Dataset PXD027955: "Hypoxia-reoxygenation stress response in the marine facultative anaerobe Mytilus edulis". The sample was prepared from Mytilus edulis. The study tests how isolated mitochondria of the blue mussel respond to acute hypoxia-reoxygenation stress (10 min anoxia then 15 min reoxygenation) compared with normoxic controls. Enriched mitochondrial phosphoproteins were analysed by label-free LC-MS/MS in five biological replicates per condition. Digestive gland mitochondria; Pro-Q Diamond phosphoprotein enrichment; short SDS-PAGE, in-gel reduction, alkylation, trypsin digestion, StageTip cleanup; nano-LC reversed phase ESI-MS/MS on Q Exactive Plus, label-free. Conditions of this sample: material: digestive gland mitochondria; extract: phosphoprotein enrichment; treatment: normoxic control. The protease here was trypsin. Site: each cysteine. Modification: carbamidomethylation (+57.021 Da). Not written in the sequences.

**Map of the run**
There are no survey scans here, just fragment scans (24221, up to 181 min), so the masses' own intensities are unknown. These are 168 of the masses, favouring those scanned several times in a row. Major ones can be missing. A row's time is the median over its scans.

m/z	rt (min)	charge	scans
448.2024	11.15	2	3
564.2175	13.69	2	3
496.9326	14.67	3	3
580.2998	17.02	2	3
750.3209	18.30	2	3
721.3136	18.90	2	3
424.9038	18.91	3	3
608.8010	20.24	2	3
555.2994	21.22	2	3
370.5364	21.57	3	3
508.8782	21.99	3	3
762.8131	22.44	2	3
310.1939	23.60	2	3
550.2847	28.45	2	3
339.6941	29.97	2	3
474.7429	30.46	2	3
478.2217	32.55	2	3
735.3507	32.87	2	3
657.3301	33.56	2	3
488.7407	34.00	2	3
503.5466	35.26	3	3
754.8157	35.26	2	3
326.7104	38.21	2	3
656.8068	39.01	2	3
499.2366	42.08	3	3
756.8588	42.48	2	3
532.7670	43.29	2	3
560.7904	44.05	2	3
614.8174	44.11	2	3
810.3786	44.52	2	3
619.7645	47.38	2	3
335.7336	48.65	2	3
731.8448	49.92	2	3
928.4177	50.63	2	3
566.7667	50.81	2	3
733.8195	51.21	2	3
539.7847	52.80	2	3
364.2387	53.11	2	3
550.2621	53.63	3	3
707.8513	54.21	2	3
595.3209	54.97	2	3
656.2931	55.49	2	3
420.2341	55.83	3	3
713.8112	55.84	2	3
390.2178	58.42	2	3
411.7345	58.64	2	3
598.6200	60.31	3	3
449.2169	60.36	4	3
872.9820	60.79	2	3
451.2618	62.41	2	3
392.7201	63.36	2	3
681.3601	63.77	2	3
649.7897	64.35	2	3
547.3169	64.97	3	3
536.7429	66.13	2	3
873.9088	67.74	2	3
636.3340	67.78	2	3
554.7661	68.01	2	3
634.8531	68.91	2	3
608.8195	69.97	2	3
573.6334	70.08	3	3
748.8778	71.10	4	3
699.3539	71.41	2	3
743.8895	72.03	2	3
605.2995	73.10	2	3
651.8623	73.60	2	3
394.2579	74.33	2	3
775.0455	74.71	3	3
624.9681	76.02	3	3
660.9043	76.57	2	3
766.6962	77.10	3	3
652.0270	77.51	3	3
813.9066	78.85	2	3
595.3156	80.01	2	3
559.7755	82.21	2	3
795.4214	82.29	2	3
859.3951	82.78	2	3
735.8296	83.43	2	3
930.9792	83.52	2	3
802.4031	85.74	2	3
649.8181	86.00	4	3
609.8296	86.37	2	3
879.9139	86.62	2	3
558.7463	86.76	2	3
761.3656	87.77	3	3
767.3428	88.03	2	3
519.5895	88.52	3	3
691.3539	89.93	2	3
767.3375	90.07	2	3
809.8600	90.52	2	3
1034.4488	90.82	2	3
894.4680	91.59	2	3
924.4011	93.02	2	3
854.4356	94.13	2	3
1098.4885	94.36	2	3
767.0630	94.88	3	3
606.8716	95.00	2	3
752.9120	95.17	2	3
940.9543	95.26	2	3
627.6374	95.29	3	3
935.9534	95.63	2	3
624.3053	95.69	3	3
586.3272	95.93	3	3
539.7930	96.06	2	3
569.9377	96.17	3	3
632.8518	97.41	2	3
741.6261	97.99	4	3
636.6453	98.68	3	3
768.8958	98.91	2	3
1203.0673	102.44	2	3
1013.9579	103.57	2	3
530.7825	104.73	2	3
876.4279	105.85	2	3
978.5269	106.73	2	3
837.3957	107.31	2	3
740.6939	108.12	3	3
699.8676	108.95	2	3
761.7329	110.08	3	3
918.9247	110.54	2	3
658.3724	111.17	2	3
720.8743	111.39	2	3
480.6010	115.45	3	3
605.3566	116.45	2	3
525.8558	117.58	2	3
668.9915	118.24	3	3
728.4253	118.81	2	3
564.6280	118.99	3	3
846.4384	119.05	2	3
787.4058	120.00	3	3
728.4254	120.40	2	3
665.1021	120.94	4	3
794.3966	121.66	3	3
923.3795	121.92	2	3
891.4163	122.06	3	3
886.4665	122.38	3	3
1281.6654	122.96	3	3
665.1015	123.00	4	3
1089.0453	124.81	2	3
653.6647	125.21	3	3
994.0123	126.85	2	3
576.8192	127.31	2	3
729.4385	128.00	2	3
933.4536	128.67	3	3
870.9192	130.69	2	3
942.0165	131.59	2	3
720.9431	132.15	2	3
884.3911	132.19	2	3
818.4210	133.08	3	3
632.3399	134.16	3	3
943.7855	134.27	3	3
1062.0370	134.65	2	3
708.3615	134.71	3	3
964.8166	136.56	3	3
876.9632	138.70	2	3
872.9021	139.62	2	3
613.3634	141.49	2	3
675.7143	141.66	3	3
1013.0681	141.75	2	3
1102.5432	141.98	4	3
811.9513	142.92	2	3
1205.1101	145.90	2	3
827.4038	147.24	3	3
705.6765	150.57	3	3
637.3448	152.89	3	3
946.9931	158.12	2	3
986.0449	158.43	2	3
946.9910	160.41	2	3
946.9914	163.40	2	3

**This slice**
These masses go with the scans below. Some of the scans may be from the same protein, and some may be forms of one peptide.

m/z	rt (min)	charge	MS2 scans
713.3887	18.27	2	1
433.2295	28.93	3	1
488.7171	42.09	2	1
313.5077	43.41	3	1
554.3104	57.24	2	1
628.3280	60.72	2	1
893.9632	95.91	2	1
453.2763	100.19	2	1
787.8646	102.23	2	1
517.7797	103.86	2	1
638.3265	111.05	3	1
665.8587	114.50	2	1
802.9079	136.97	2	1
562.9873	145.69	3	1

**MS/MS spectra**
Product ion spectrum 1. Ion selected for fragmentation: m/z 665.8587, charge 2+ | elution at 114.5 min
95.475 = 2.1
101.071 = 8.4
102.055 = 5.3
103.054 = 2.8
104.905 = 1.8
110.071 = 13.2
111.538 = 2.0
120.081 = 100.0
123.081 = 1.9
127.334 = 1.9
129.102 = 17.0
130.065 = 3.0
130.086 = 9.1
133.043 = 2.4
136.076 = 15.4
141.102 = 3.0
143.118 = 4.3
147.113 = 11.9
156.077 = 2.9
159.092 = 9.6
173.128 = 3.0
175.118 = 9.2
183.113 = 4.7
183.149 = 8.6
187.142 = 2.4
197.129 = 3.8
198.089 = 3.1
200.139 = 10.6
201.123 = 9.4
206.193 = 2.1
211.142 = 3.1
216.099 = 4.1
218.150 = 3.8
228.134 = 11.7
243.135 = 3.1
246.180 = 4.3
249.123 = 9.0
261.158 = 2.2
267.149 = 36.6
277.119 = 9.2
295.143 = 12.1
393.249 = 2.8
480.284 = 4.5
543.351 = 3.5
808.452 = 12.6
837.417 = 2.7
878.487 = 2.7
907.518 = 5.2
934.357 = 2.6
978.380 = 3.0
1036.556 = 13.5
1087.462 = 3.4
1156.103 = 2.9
First choice: FFEVSQLSFVK 99%
Fragment ions:
  101.071 imm Q
  102.055 imm E
  120.081 imm F
  129.102 y1-H2O
  130.086 y1-NH3
  147.113 y1
  173.128 internal LS-CO
  183.113 internal LS-H2O
  198.089 internal SQ-H2O
  201.123 internal LS
  216.099 internal SQ
  246.180 y2
  249.123 internal FE-CO
  267.149 a2
  277.119 internal FE
  295.143 b2
  393.249 y3
  480.284 y4
  808.452 y7
  907.518 y8
  1036.556 y9

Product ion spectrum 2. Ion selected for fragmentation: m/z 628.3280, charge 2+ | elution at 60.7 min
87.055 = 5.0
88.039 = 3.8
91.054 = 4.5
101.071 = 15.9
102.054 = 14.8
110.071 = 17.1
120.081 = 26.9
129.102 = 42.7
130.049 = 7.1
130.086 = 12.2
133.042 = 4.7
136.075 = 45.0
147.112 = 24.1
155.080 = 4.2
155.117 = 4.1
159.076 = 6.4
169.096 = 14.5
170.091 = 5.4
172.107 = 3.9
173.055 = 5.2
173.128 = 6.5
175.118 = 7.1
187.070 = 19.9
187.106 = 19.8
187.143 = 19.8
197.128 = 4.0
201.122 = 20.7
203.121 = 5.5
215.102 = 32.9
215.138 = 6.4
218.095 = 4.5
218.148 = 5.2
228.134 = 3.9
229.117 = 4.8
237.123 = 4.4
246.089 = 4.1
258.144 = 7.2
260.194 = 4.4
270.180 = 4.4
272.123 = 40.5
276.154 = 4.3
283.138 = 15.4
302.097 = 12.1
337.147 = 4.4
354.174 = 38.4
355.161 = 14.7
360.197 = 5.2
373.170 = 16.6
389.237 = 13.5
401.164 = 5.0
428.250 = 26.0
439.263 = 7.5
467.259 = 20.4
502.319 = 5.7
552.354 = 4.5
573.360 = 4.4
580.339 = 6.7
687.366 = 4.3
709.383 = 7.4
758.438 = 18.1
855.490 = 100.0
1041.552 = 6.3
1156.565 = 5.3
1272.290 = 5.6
First choice: VN[+0.9840]GEPGQAILEK 99%
Fragment ions:
  101.071 imm Q
  102.054 imm E
  129.102 y1-H2O
  130.086 y1-NH3
  147.112 y1
  187.106 a2
  215.102 b2
  258.144 y2-H2O
  272.123 b3
  276.154 y2
  283.138 internal PGQ
  302.097 internal N[+0.9840]GE
  354.174 internal PGQA
  373.170 a4
  389.237 y3
  401.164 b4
  428.250 y8(2+)
  467.259 internal PGQAI
  502.319 y4
  573.360 y5
  580.339 internal PGQAIL
  758.438 y7
  855.490 y8
  1041.552 y10
  1156.565 y11

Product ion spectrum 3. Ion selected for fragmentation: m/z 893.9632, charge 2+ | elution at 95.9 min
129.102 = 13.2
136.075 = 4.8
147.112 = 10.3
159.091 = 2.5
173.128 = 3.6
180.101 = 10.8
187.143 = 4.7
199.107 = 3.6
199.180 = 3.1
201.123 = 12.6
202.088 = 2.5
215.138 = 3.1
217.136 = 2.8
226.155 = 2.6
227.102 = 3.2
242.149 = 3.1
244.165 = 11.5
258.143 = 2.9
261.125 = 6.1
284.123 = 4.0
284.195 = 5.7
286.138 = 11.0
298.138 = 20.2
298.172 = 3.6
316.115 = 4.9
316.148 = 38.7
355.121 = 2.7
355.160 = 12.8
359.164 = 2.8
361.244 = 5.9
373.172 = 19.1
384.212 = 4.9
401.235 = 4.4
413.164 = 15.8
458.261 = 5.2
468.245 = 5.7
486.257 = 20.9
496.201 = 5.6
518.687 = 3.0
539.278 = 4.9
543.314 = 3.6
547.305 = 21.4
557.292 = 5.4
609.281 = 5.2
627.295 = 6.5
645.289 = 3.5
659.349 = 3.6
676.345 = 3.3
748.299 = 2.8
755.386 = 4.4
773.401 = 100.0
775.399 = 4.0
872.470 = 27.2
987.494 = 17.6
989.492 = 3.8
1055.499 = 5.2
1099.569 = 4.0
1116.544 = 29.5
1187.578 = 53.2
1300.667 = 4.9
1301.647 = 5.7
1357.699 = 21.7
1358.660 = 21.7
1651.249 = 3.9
First choice: unidentified

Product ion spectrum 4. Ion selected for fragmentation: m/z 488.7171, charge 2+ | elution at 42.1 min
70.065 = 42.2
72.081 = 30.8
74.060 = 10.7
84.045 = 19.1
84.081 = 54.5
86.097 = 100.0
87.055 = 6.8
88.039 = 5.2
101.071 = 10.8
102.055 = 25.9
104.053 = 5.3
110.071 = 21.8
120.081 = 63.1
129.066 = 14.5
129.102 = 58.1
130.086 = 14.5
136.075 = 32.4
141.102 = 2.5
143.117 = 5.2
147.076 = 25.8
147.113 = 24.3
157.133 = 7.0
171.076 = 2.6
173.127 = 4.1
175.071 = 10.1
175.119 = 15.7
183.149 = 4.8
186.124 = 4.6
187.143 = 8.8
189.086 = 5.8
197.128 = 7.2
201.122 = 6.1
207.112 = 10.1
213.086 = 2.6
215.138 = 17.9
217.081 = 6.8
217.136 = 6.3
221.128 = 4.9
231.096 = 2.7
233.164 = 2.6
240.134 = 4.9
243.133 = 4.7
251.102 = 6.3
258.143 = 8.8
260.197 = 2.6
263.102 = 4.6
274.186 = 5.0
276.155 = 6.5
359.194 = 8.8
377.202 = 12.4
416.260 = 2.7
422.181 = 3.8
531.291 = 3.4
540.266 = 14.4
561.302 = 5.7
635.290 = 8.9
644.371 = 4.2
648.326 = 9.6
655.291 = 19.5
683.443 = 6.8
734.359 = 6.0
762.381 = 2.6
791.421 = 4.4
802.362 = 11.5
First choice: SSFDYTEK 99%
Fragment ions:
  74.060 imm T
  84.045 imm E-H2O
  84.081 imm K-NH3
  88.039 imm D
  102.055 imm E
  120.081 imm F
  129.102 y1-H2O
  130.086 y1-NH3
  136.075 imm Y
  147.076 a2
  147.113 y1
  175.071 b2
  258.143 y2-H2O
  276.155 y2
  359.194 y3-H2O
  377.202 y3
  540.266 y4
  655.291 y5
  802.362 y6

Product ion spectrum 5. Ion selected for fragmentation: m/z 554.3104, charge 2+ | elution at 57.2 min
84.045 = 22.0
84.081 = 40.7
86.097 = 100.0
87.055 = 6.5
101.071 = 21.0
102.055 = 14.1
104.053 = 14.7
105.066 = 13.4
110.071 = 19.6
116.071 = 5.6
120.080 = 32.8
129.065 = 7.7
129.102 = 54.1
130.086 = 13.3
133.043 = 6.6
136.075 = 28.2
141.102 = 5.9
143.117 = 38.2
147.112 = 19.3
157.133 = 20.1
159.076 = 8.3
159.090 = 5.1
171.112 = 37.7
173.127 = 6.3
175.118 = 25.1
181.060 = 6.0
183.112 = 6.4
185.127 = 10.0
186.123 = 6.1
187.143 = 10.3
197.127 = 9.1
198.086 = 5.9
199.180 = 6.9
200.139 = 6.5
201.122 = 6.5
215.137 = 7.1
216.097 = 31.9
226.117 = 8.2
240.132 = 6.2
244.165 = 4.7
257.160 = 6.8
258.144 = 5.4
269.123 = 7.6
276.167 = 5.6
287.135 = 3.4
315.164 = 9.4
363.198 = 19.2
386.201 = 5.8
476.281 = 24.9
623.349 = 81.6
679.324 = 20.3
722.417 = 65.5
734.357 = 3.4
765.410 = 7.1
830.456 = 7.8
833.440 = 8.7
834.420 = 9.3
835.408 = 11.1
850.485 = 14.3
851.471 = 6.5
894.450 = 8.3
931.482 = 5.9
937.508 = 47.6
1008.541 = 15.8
First choice: VASQVFLSTR 85%; alternatively VASQVFISTR 10%
Fragment ions for the leading candidate:
  84.045 imm Q-NH3
  86.097 imm L/I
  101.071 imm Q
  120.080 imm F
  143.117 a2
  159.076 internal AS
  171.112 b2
  173.127 internal LS-CO
  175.118 y1
  183.112 internal LS-H2O
  198.086 internal SQ-H2O
  201.122 internal LS
  216.097 internal SQ
  240.132 b3-H2O
  258.144 b3
  269.123 internal ASQ-H2O
  276.167 y2
  287.135 internal ASQ
  315.164 internal SQV
  363.198 y3
  386.201 b4
  476.281 y4
  623.349 y5
  722.417 y6
  937.508 y8
  1008.541 y9

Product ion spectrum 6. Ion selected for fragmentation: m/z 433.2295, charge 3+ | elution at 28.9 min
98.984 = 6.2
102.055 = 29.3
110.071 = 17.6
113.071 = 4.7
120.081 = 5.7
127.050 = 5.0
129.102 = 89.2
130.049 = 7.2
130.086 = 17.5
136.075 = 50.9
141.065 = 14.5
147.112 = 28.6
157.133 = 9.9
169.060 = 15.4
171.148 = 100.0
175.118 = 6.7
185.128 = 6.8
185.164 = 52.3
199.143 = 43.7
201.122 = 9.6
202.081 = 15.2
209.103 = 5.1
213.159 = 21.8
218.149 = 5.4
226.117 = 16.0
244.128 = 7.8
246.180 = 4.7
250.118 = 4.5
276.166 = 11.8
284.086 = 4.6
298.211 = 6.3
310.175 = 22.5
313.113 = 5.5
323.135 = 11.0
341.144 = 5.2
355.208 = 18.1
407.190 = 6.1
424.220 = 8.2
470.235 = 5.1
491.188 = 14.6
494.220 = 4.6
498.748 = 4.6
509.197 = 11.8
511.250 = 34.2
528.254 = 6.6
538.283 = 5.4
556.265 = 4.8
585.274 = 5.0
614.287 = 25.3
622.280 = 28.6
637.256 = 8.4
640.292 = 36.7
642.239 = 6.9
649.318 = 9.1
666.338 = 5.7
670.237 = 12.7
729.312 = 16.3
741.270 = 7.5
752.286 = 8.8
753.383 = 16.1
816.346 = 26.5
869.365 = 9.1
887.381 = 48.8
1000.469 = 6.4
First choice: VVVIASDGSDHAK 99%
Fragment ions:
  110.071 imm H
  129.102 y1-H2O
  130.086 y1-NH3
  147.112 y1
  171.148 a2
  199.143 b2
  201.122 y2-NH3
  218.149 y2
  298.211 b3
  355.208 y3
  470.235 y4
  614.287 y6
  729.312 y7
  816.346 y8
  869.365 y9-H2O
  887.381 y9
  1000.469 y10

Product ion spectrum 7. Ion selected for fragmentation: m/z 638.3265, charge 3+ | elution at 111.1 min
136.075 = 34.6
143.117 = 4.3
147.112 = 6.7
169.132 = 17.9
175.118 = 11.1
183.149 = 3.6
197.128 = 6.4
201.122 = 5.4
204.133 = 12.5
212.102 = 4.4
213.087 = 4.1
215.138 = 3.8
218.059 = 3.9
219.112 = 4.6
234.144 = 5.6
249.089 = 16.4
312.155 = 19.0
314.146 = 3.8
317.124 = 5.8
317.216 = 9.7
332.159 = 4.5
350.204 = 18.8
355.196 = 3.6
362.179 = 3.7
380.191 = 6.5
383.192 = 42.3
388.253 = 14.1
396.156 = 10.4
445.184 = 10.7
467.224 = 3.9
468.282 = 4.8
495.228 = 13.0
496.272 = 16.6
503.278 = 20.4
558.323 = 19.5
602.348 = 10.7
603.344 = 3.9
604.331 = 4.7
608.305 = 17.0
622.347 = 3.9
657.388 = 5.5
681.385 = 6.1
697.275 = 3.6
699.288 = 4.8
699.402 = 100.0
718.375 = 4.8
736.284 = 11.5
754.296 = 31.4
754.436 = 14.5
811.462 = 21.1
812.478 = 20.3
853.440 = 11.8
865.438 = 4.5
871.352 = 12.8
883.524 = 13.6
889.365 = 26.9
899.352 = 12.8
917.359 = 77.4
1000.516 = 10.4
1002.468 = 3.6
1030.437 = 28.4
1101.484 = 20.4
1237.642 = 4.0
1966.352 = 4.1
First choice: ELHSDDGYLALPVDALGK 99%
Fragment ions:
  136.075 imm Y
  147.112 y1
  169.132 internal PV-CO
  197.128 internal PV
  204.133 y2
  215.138 a2
  312.155 internal PVD
  317.216 y3
  350.204 y7(2+)
  362.179 b3-H2O
  380.191 b3
  383.192 internal PVDA
  388.253 y4
  467.224 b4
  496.272 internal PVDAL
  503.278 y5
  602.348 y6
  681.385 y7-H2O
  697.275 b6
  699.402 y7
  736.284 b7-H2O
  754.296 b7
  812.478 y8
  883.524 y9
  889.365 a8
  899.352 b8-H2O
  917.359 b8
  1030.437 b9
  1101.484 b10

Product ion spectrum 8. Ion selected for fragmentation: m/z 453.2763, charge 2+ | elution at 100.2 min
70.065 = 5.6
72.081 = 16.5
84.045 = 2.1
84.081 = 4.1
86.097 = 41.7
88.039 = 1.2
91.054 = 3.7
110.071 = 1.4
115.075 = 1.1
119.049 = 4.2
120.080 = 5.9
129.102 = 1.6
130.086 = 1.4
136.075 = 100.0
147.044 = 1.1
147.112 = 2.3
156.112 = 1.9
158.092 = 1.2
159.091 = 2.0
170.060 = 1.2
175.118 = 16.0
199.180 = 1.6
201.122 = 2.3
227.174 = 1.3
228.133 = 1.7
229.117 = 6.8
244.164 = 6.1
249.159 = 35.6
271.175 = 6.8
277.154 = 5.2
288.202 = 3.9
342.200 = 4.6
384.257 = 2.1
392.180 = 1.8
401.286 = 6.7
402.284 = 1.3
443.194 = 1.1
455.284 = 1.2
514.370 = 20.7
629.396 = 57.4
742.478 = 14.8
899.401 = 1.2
First choice: YLDLLLR 95%
Fragment ions:
  86.097 imm L/I
  88.039 imm D
  136.075 imm Y
  158.092 y1-NH3
  175.118 y1
  199.180 internal LL-CO
  201.122 internal LD-CO
  227.174 internal LL
  229.117 internal LD
  249.159 a2
  271.175 y2-NH3
  277.154 b2
  288.202 y2
  342.200 internal LDL
  384.257 y3-NH3
  392.180 b3
  401.286 y3
  455.284 internal LDLL
  514.370 y4
  629.396 y5
  742.478 y6

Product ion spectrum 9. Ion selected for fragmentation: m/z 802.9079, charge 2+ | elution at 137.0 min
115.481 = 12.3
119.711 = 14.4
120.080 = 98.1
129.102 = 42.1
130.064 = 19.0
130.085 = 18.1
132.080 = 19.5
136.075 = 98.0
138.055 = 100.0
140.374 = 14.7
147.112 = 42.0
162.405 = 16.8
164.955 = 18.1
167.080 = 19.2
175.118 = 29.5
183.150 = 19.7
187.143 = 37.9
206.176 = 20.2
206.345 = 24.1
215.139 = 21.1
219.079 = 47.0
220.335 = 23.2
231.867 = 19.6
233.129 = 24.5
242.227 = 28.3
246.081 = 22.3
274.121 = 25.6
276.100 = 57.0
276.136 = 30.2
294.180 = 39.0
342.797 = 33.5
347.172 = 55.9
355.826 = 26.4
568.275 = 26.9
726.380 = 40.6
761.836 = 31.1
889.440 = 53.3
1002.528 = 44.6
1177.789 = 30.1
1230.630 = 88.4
First choice: AM[+15.9949]GVLDIYGFEVFK 99%
Fragment ions:
  120.080 imm F
  129.102 y1-H2O
  130.085 y1-NH3
  136.075 imm Y
  147.112 y1
  219.079 b2
  276.100 b3
  294.180 y2
  726.380 y6
  889.440 y7
  1002.528 y8
  1230.630 y10

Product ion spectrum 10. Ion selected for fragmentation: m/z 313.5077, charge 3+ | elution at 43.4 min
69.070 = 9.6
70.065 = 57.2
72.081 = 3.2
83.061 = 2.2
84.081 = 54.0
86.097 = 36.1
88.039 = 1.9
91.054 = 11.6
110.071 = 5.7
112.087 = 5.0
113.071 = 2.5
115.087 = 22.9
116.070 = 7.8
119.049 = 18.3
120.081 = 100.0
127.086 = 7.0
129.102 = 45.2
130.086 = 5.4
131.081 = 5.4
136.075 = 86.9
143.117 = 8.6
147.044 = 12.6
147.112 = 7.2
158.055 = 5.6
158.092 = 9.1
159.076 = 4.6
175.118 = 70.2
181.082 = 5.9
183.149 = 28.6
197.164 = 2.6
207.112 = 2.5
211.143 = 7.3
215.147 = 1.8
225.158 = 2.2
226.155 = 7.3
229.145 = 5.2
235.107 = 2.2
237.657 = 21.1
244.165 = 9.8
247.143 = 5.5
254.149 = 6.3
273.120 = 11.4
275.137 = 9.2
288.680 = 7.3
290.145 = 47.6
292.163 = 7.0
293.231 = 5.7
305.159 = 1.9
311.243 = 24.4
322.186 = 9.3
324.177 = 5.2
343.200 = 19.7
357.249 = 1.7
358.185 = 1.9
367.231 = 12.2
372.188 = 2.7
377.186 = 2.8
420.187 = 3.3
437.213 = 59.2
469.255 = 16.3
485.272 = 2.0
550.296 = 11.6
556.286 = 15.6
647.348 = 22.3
First choice: YKPIFDR 99%
Fragment ions:
  70.065 imm P
  84.081 imm K-NH3
  86.097 imm L/I
  88.039 imm D
  112.087 imm R-NH3
  120.081 imm F
  136.075 imm Y
  158.092 y1-NH3
  175.118 y1
  183.149 internal PI-CO
  211.143 internal PI
  226.155 internal KP
  273.120 y2-NH3
  275.137 b2-NH3
  290.145 y2
  292.163 b2
  324.177 y5(2+)
  372.188 b3-NH3
  420.187 y3-NH3
  437.213 y3
  485.272 b4-NH3
  550.296 y4
  647.348 y5

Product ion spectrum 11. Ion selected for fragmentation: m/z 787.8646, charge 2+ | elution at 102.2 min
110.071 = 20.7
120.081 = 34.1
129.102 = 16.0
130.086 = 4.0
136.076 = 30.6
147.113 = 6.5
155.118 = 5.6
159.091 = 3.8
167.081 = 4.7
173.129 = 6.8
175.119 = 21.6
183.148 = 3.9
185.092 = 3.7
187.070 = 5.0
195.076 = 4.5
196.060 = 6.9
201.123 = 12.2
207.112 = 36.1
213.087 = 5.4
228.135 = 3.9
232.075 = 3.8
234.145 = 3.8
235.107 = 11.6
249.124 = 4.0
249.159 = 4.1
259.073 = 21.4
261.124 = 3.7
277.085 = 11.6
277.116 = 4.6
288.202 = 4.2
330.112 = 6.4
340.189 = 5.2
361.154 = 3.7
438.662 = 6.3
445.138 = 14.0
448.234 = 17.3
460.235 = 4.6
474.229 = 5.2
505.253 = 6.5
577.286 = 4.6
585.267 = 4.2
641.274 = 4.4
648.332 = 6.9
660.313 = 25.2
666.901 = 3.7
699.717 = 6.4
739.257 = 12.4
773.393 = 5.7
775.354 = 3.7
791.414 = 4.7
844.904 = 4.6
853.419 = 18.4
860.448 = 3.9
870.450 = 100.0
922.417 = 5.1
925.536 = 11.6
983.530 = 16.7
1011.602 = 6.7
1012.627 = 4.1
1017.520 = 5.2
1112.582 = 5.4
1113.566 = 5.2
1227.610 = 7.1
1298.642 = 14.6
First choice: EM[+15.9949]ADELPLPDCLR 99%
Fragment ions:
  175.119 y1
  187.070 internal AD
  213.087 b2-CH4SO
  259.073 b2-H2O
  277.085 b2
  288.202 y2
  330.112 b3-H2O
  340.189 internal ELP
  445.138 b4-H2O
  448.234 y3
  641.274 b6-CH4SO
  660.313 y5
  773.393 y6
  853.419 y7-NH3
  870.450 y7
  983.530 y8
  1112.582 y9
  1227.610 y10
  1298.642 y11

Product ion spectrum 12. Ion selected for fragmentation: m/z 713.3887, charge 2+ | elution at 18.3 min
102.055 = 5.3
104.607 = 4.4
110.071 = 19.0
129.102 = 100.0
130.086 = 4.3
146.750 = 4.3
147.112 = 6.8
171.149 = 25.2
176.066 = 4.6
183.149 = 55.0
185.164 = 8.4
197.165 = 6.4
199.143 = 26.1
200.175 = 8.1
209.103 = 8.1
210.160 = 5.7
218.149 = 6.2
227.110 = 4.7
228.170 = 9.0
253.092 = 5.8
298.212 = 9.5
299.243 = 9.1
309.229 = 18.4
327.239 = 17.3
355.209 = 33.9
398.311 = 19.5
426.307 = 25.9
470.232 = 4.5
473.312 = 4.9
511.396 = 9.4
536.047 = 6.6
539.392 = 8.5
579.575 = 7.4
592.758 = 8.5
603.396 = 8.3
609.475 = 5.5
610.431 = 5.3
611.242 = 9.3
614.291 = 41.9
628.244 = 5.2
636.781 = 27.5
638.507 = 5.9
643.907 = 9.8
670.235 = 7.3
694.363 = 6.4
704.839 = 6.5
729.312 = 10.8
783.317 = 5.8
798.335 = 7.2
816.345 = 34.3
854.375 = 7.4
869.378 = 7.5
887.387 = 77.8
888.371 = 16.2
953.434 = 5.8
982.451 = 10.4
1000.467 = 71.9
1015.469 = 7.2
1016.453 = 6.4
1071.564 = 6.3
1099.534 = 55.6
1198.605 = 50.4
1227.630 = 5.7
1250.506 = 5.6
Relative to scan 6, this peptide measures about 128.10 Da heavier. The peaks in common include that scan's y2, y3, y4, y6, y7, y8, y9 and y10. Moved by the same mass: scan 6's b2 to 327.239 (b3 here), b3 to 426.307 (b4 here).
First choice: KVVVIASDGSDHAK 99%
Fragment ions:
  110.071 imm H
  129.102 y1-H2O
  130.086 y1-NH3
  147.112 y1
  171.149 internal VV-CO
  199.143 internal VV
  200.175 a2
  209.103 internal HA
  210.160 b2-H2O
  218.149 y2
  228.170 b2
  253.092 internal DH
  298.212 internal VVV
  299.243 a3
  309.229 b3-H2O
  327.239 b3
  355.209 y3
  398.311 a4
  426.307 b4
  470.232 y4
  511.396 a5
  539.392 b5
  610.431 b6
  614.291 y6
  729.312 y7
  798.335 y8-H2O
  816.345 y8
  869.378 y9-H2O
  887.387 y9
  982.451 y10-H2O
  1000.467 y10
  1071.564 b11
  1099.534 y11
  1198.605 y12

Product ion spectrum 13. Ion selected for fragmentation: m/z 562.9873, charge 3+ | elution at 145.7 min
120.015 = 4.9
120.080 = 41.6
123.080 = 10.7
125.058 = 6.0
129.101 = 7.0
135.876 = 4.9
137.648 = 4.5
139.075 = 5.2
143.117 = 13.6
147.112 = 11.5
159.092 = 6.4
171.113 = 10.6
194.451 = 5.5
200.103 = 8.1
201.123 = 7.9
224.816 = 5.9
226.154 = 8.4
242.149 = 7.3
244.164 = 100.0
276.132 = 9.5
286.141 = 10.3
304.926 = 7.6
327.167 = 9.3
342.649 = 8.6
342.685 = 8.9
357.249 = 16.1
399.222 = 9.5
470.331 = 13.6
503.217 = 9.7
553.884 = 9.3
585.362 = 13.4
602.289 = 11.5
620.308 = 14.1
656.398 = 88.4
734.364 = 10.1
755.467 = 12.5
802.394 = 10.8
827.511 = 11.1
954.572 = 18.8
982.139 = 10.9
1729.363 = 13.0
First choice: SAFQSVIGAAVADILPK 99%
Fragment ions:
  120.080 imm F
  129.101 y1-H2O
  143.117 internal IG-CO
  147.112 y1
  171.113 internal IG
  200.103 internal GAA
  226.154 y2-H2O
  242.149 internal IGA
  244.164 y2
  276.132 internal FQ
  286.141 internal VAD
  357.249 y3
  399.222 internal VADI
  470.331 y4
  503.217 b5-H2O
  585.362 y5
  602.289 b6-H2O
  620.308 b6
  656.398 y6
  755.467 y7
  954.572 y10

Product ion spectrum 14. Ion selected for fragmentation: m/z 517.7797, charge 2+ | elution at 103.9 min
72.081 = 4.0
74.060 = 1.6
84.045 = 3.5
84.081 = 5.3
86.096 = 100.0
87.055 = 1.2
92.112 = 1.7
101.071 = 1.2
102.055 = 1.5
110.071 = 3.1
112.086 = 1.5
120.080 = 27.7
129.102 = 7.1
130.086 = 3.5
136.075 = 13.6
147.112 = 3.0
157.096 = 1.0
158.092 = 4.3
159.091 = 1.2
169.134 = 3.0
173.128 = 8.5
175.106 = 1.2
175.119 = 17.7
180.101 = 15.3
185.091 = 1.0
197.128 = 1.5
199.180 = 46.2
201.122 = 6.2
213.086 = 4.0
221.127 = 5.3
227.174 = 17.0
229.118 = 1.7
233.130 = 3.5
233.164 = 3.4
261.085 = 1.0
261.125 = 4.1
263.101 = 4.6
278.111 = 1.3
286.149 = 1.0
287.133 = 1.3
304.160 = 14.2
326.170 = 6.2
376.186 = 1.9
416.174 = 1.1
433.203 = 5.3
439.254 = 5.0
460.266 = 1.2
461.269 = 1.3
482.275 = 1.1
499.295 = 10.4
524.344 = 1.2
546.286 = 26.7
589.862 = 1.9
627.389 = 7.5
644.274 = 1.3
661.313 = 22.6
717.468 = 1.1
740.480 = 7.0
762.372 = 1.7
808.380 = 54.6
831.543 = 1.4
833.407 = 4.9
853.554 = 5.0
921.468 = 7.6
First choice: LLFDIEER 99%
Fragment ions:
  84.045 imm E-H2O
  86.096 imm L/I
  102.055 imm E
  112.086 imm R-NH3
  120.080 imm F
  158.092 y1-NH3
  175.119 y1
  199.180 a2
  201.122 internal DI-CO
  227.174 b2
  229.118 internal DI
  263.101 internal FD
  286.149 y2-H2O
  287.133 y2-NH3
  304.160 y2
  376.186 internal LFD
  416.174 y3-NH3
  433.203 y3
  546.286 y4
  661.313 y5
  808.380 y6
  921.468 y7

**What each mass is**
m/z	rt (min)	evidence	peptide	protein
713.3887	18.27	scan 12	KVVVIASDGSDHAK	UspA domain-containing protein (A0A8S3TL51)
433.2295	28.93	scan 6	VVVIASDGSDHAK	UspA domain-containing protein (A0A8S3TL51)
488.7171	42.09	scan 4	SSFDYTEK	KDM8 (A0A8S3V204)
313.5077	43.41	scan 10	YKPIFDR	RHBDL1_2_3 (A0A8S3U9E9)
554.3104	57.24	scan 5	VASQVFLSTR	Flavin-containing monooxygenase (A0A8S3RID3)
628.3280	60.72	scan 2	VN[+0.9840]GEPGQAILEK	UspA domain-containing protein (A0A8S3TL51)
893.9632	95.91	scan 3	unassigned	-
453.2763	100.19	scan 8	YLDLLLR	KDM8 (A0A8S3V204)
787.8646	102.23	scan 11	EM[+15.9949]ADELPLPDCLR	KDM8 (A0A8S3V204)
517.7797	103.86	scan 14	LLFDIEER	MYO1 (A0A8S3TTT4)
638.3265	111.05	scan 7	ELHSDDGYLALPVDALGK	IgGFc-binding protein N-terminal domain-containing protein (A0A8S3PQQ0)
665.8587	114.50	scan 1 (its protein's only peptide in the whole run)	FFEVSQLSFVK	PLD1_2 (A0A8S3UJQ0) (rests on one peptide)
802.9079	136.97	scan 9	AM[+15.9949]GVLDIYGFEVFK	MYO1 (A0A8S3TTT4)
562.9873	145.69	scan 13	SAFQSVIGAAVADILPK	RHBDL1_2_3 (A0A8S3U9E9)

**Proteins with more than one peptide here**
- Scans 2, 6 and 12: 3 peptides of UspA domain-containing protein (MEDL_42557, A0A8S3TL51). These scans cover residues 6-19 and 96-107 of its 163 residues.
- Scans 4, 8 and 11: 3 peptides of KDM8 (MEDL_62043, A0A8S3V204). These scans cover residues 159-171, 222-229 and 347-353 of its 387 residues.
- Scans 9 and 14: 2 peptides of MYO1 (MEDL_47296, A0A8S3TTT4). These scans cover residues 130-143 and 445-452 of its 817 residues.
- Scans 10 and 13: 2 peptides of RHBDL1_2_3 (MEDL_54629, A0A8S3U9E9). These scans cover residues 207-213 and 276-292 of its 561 residues.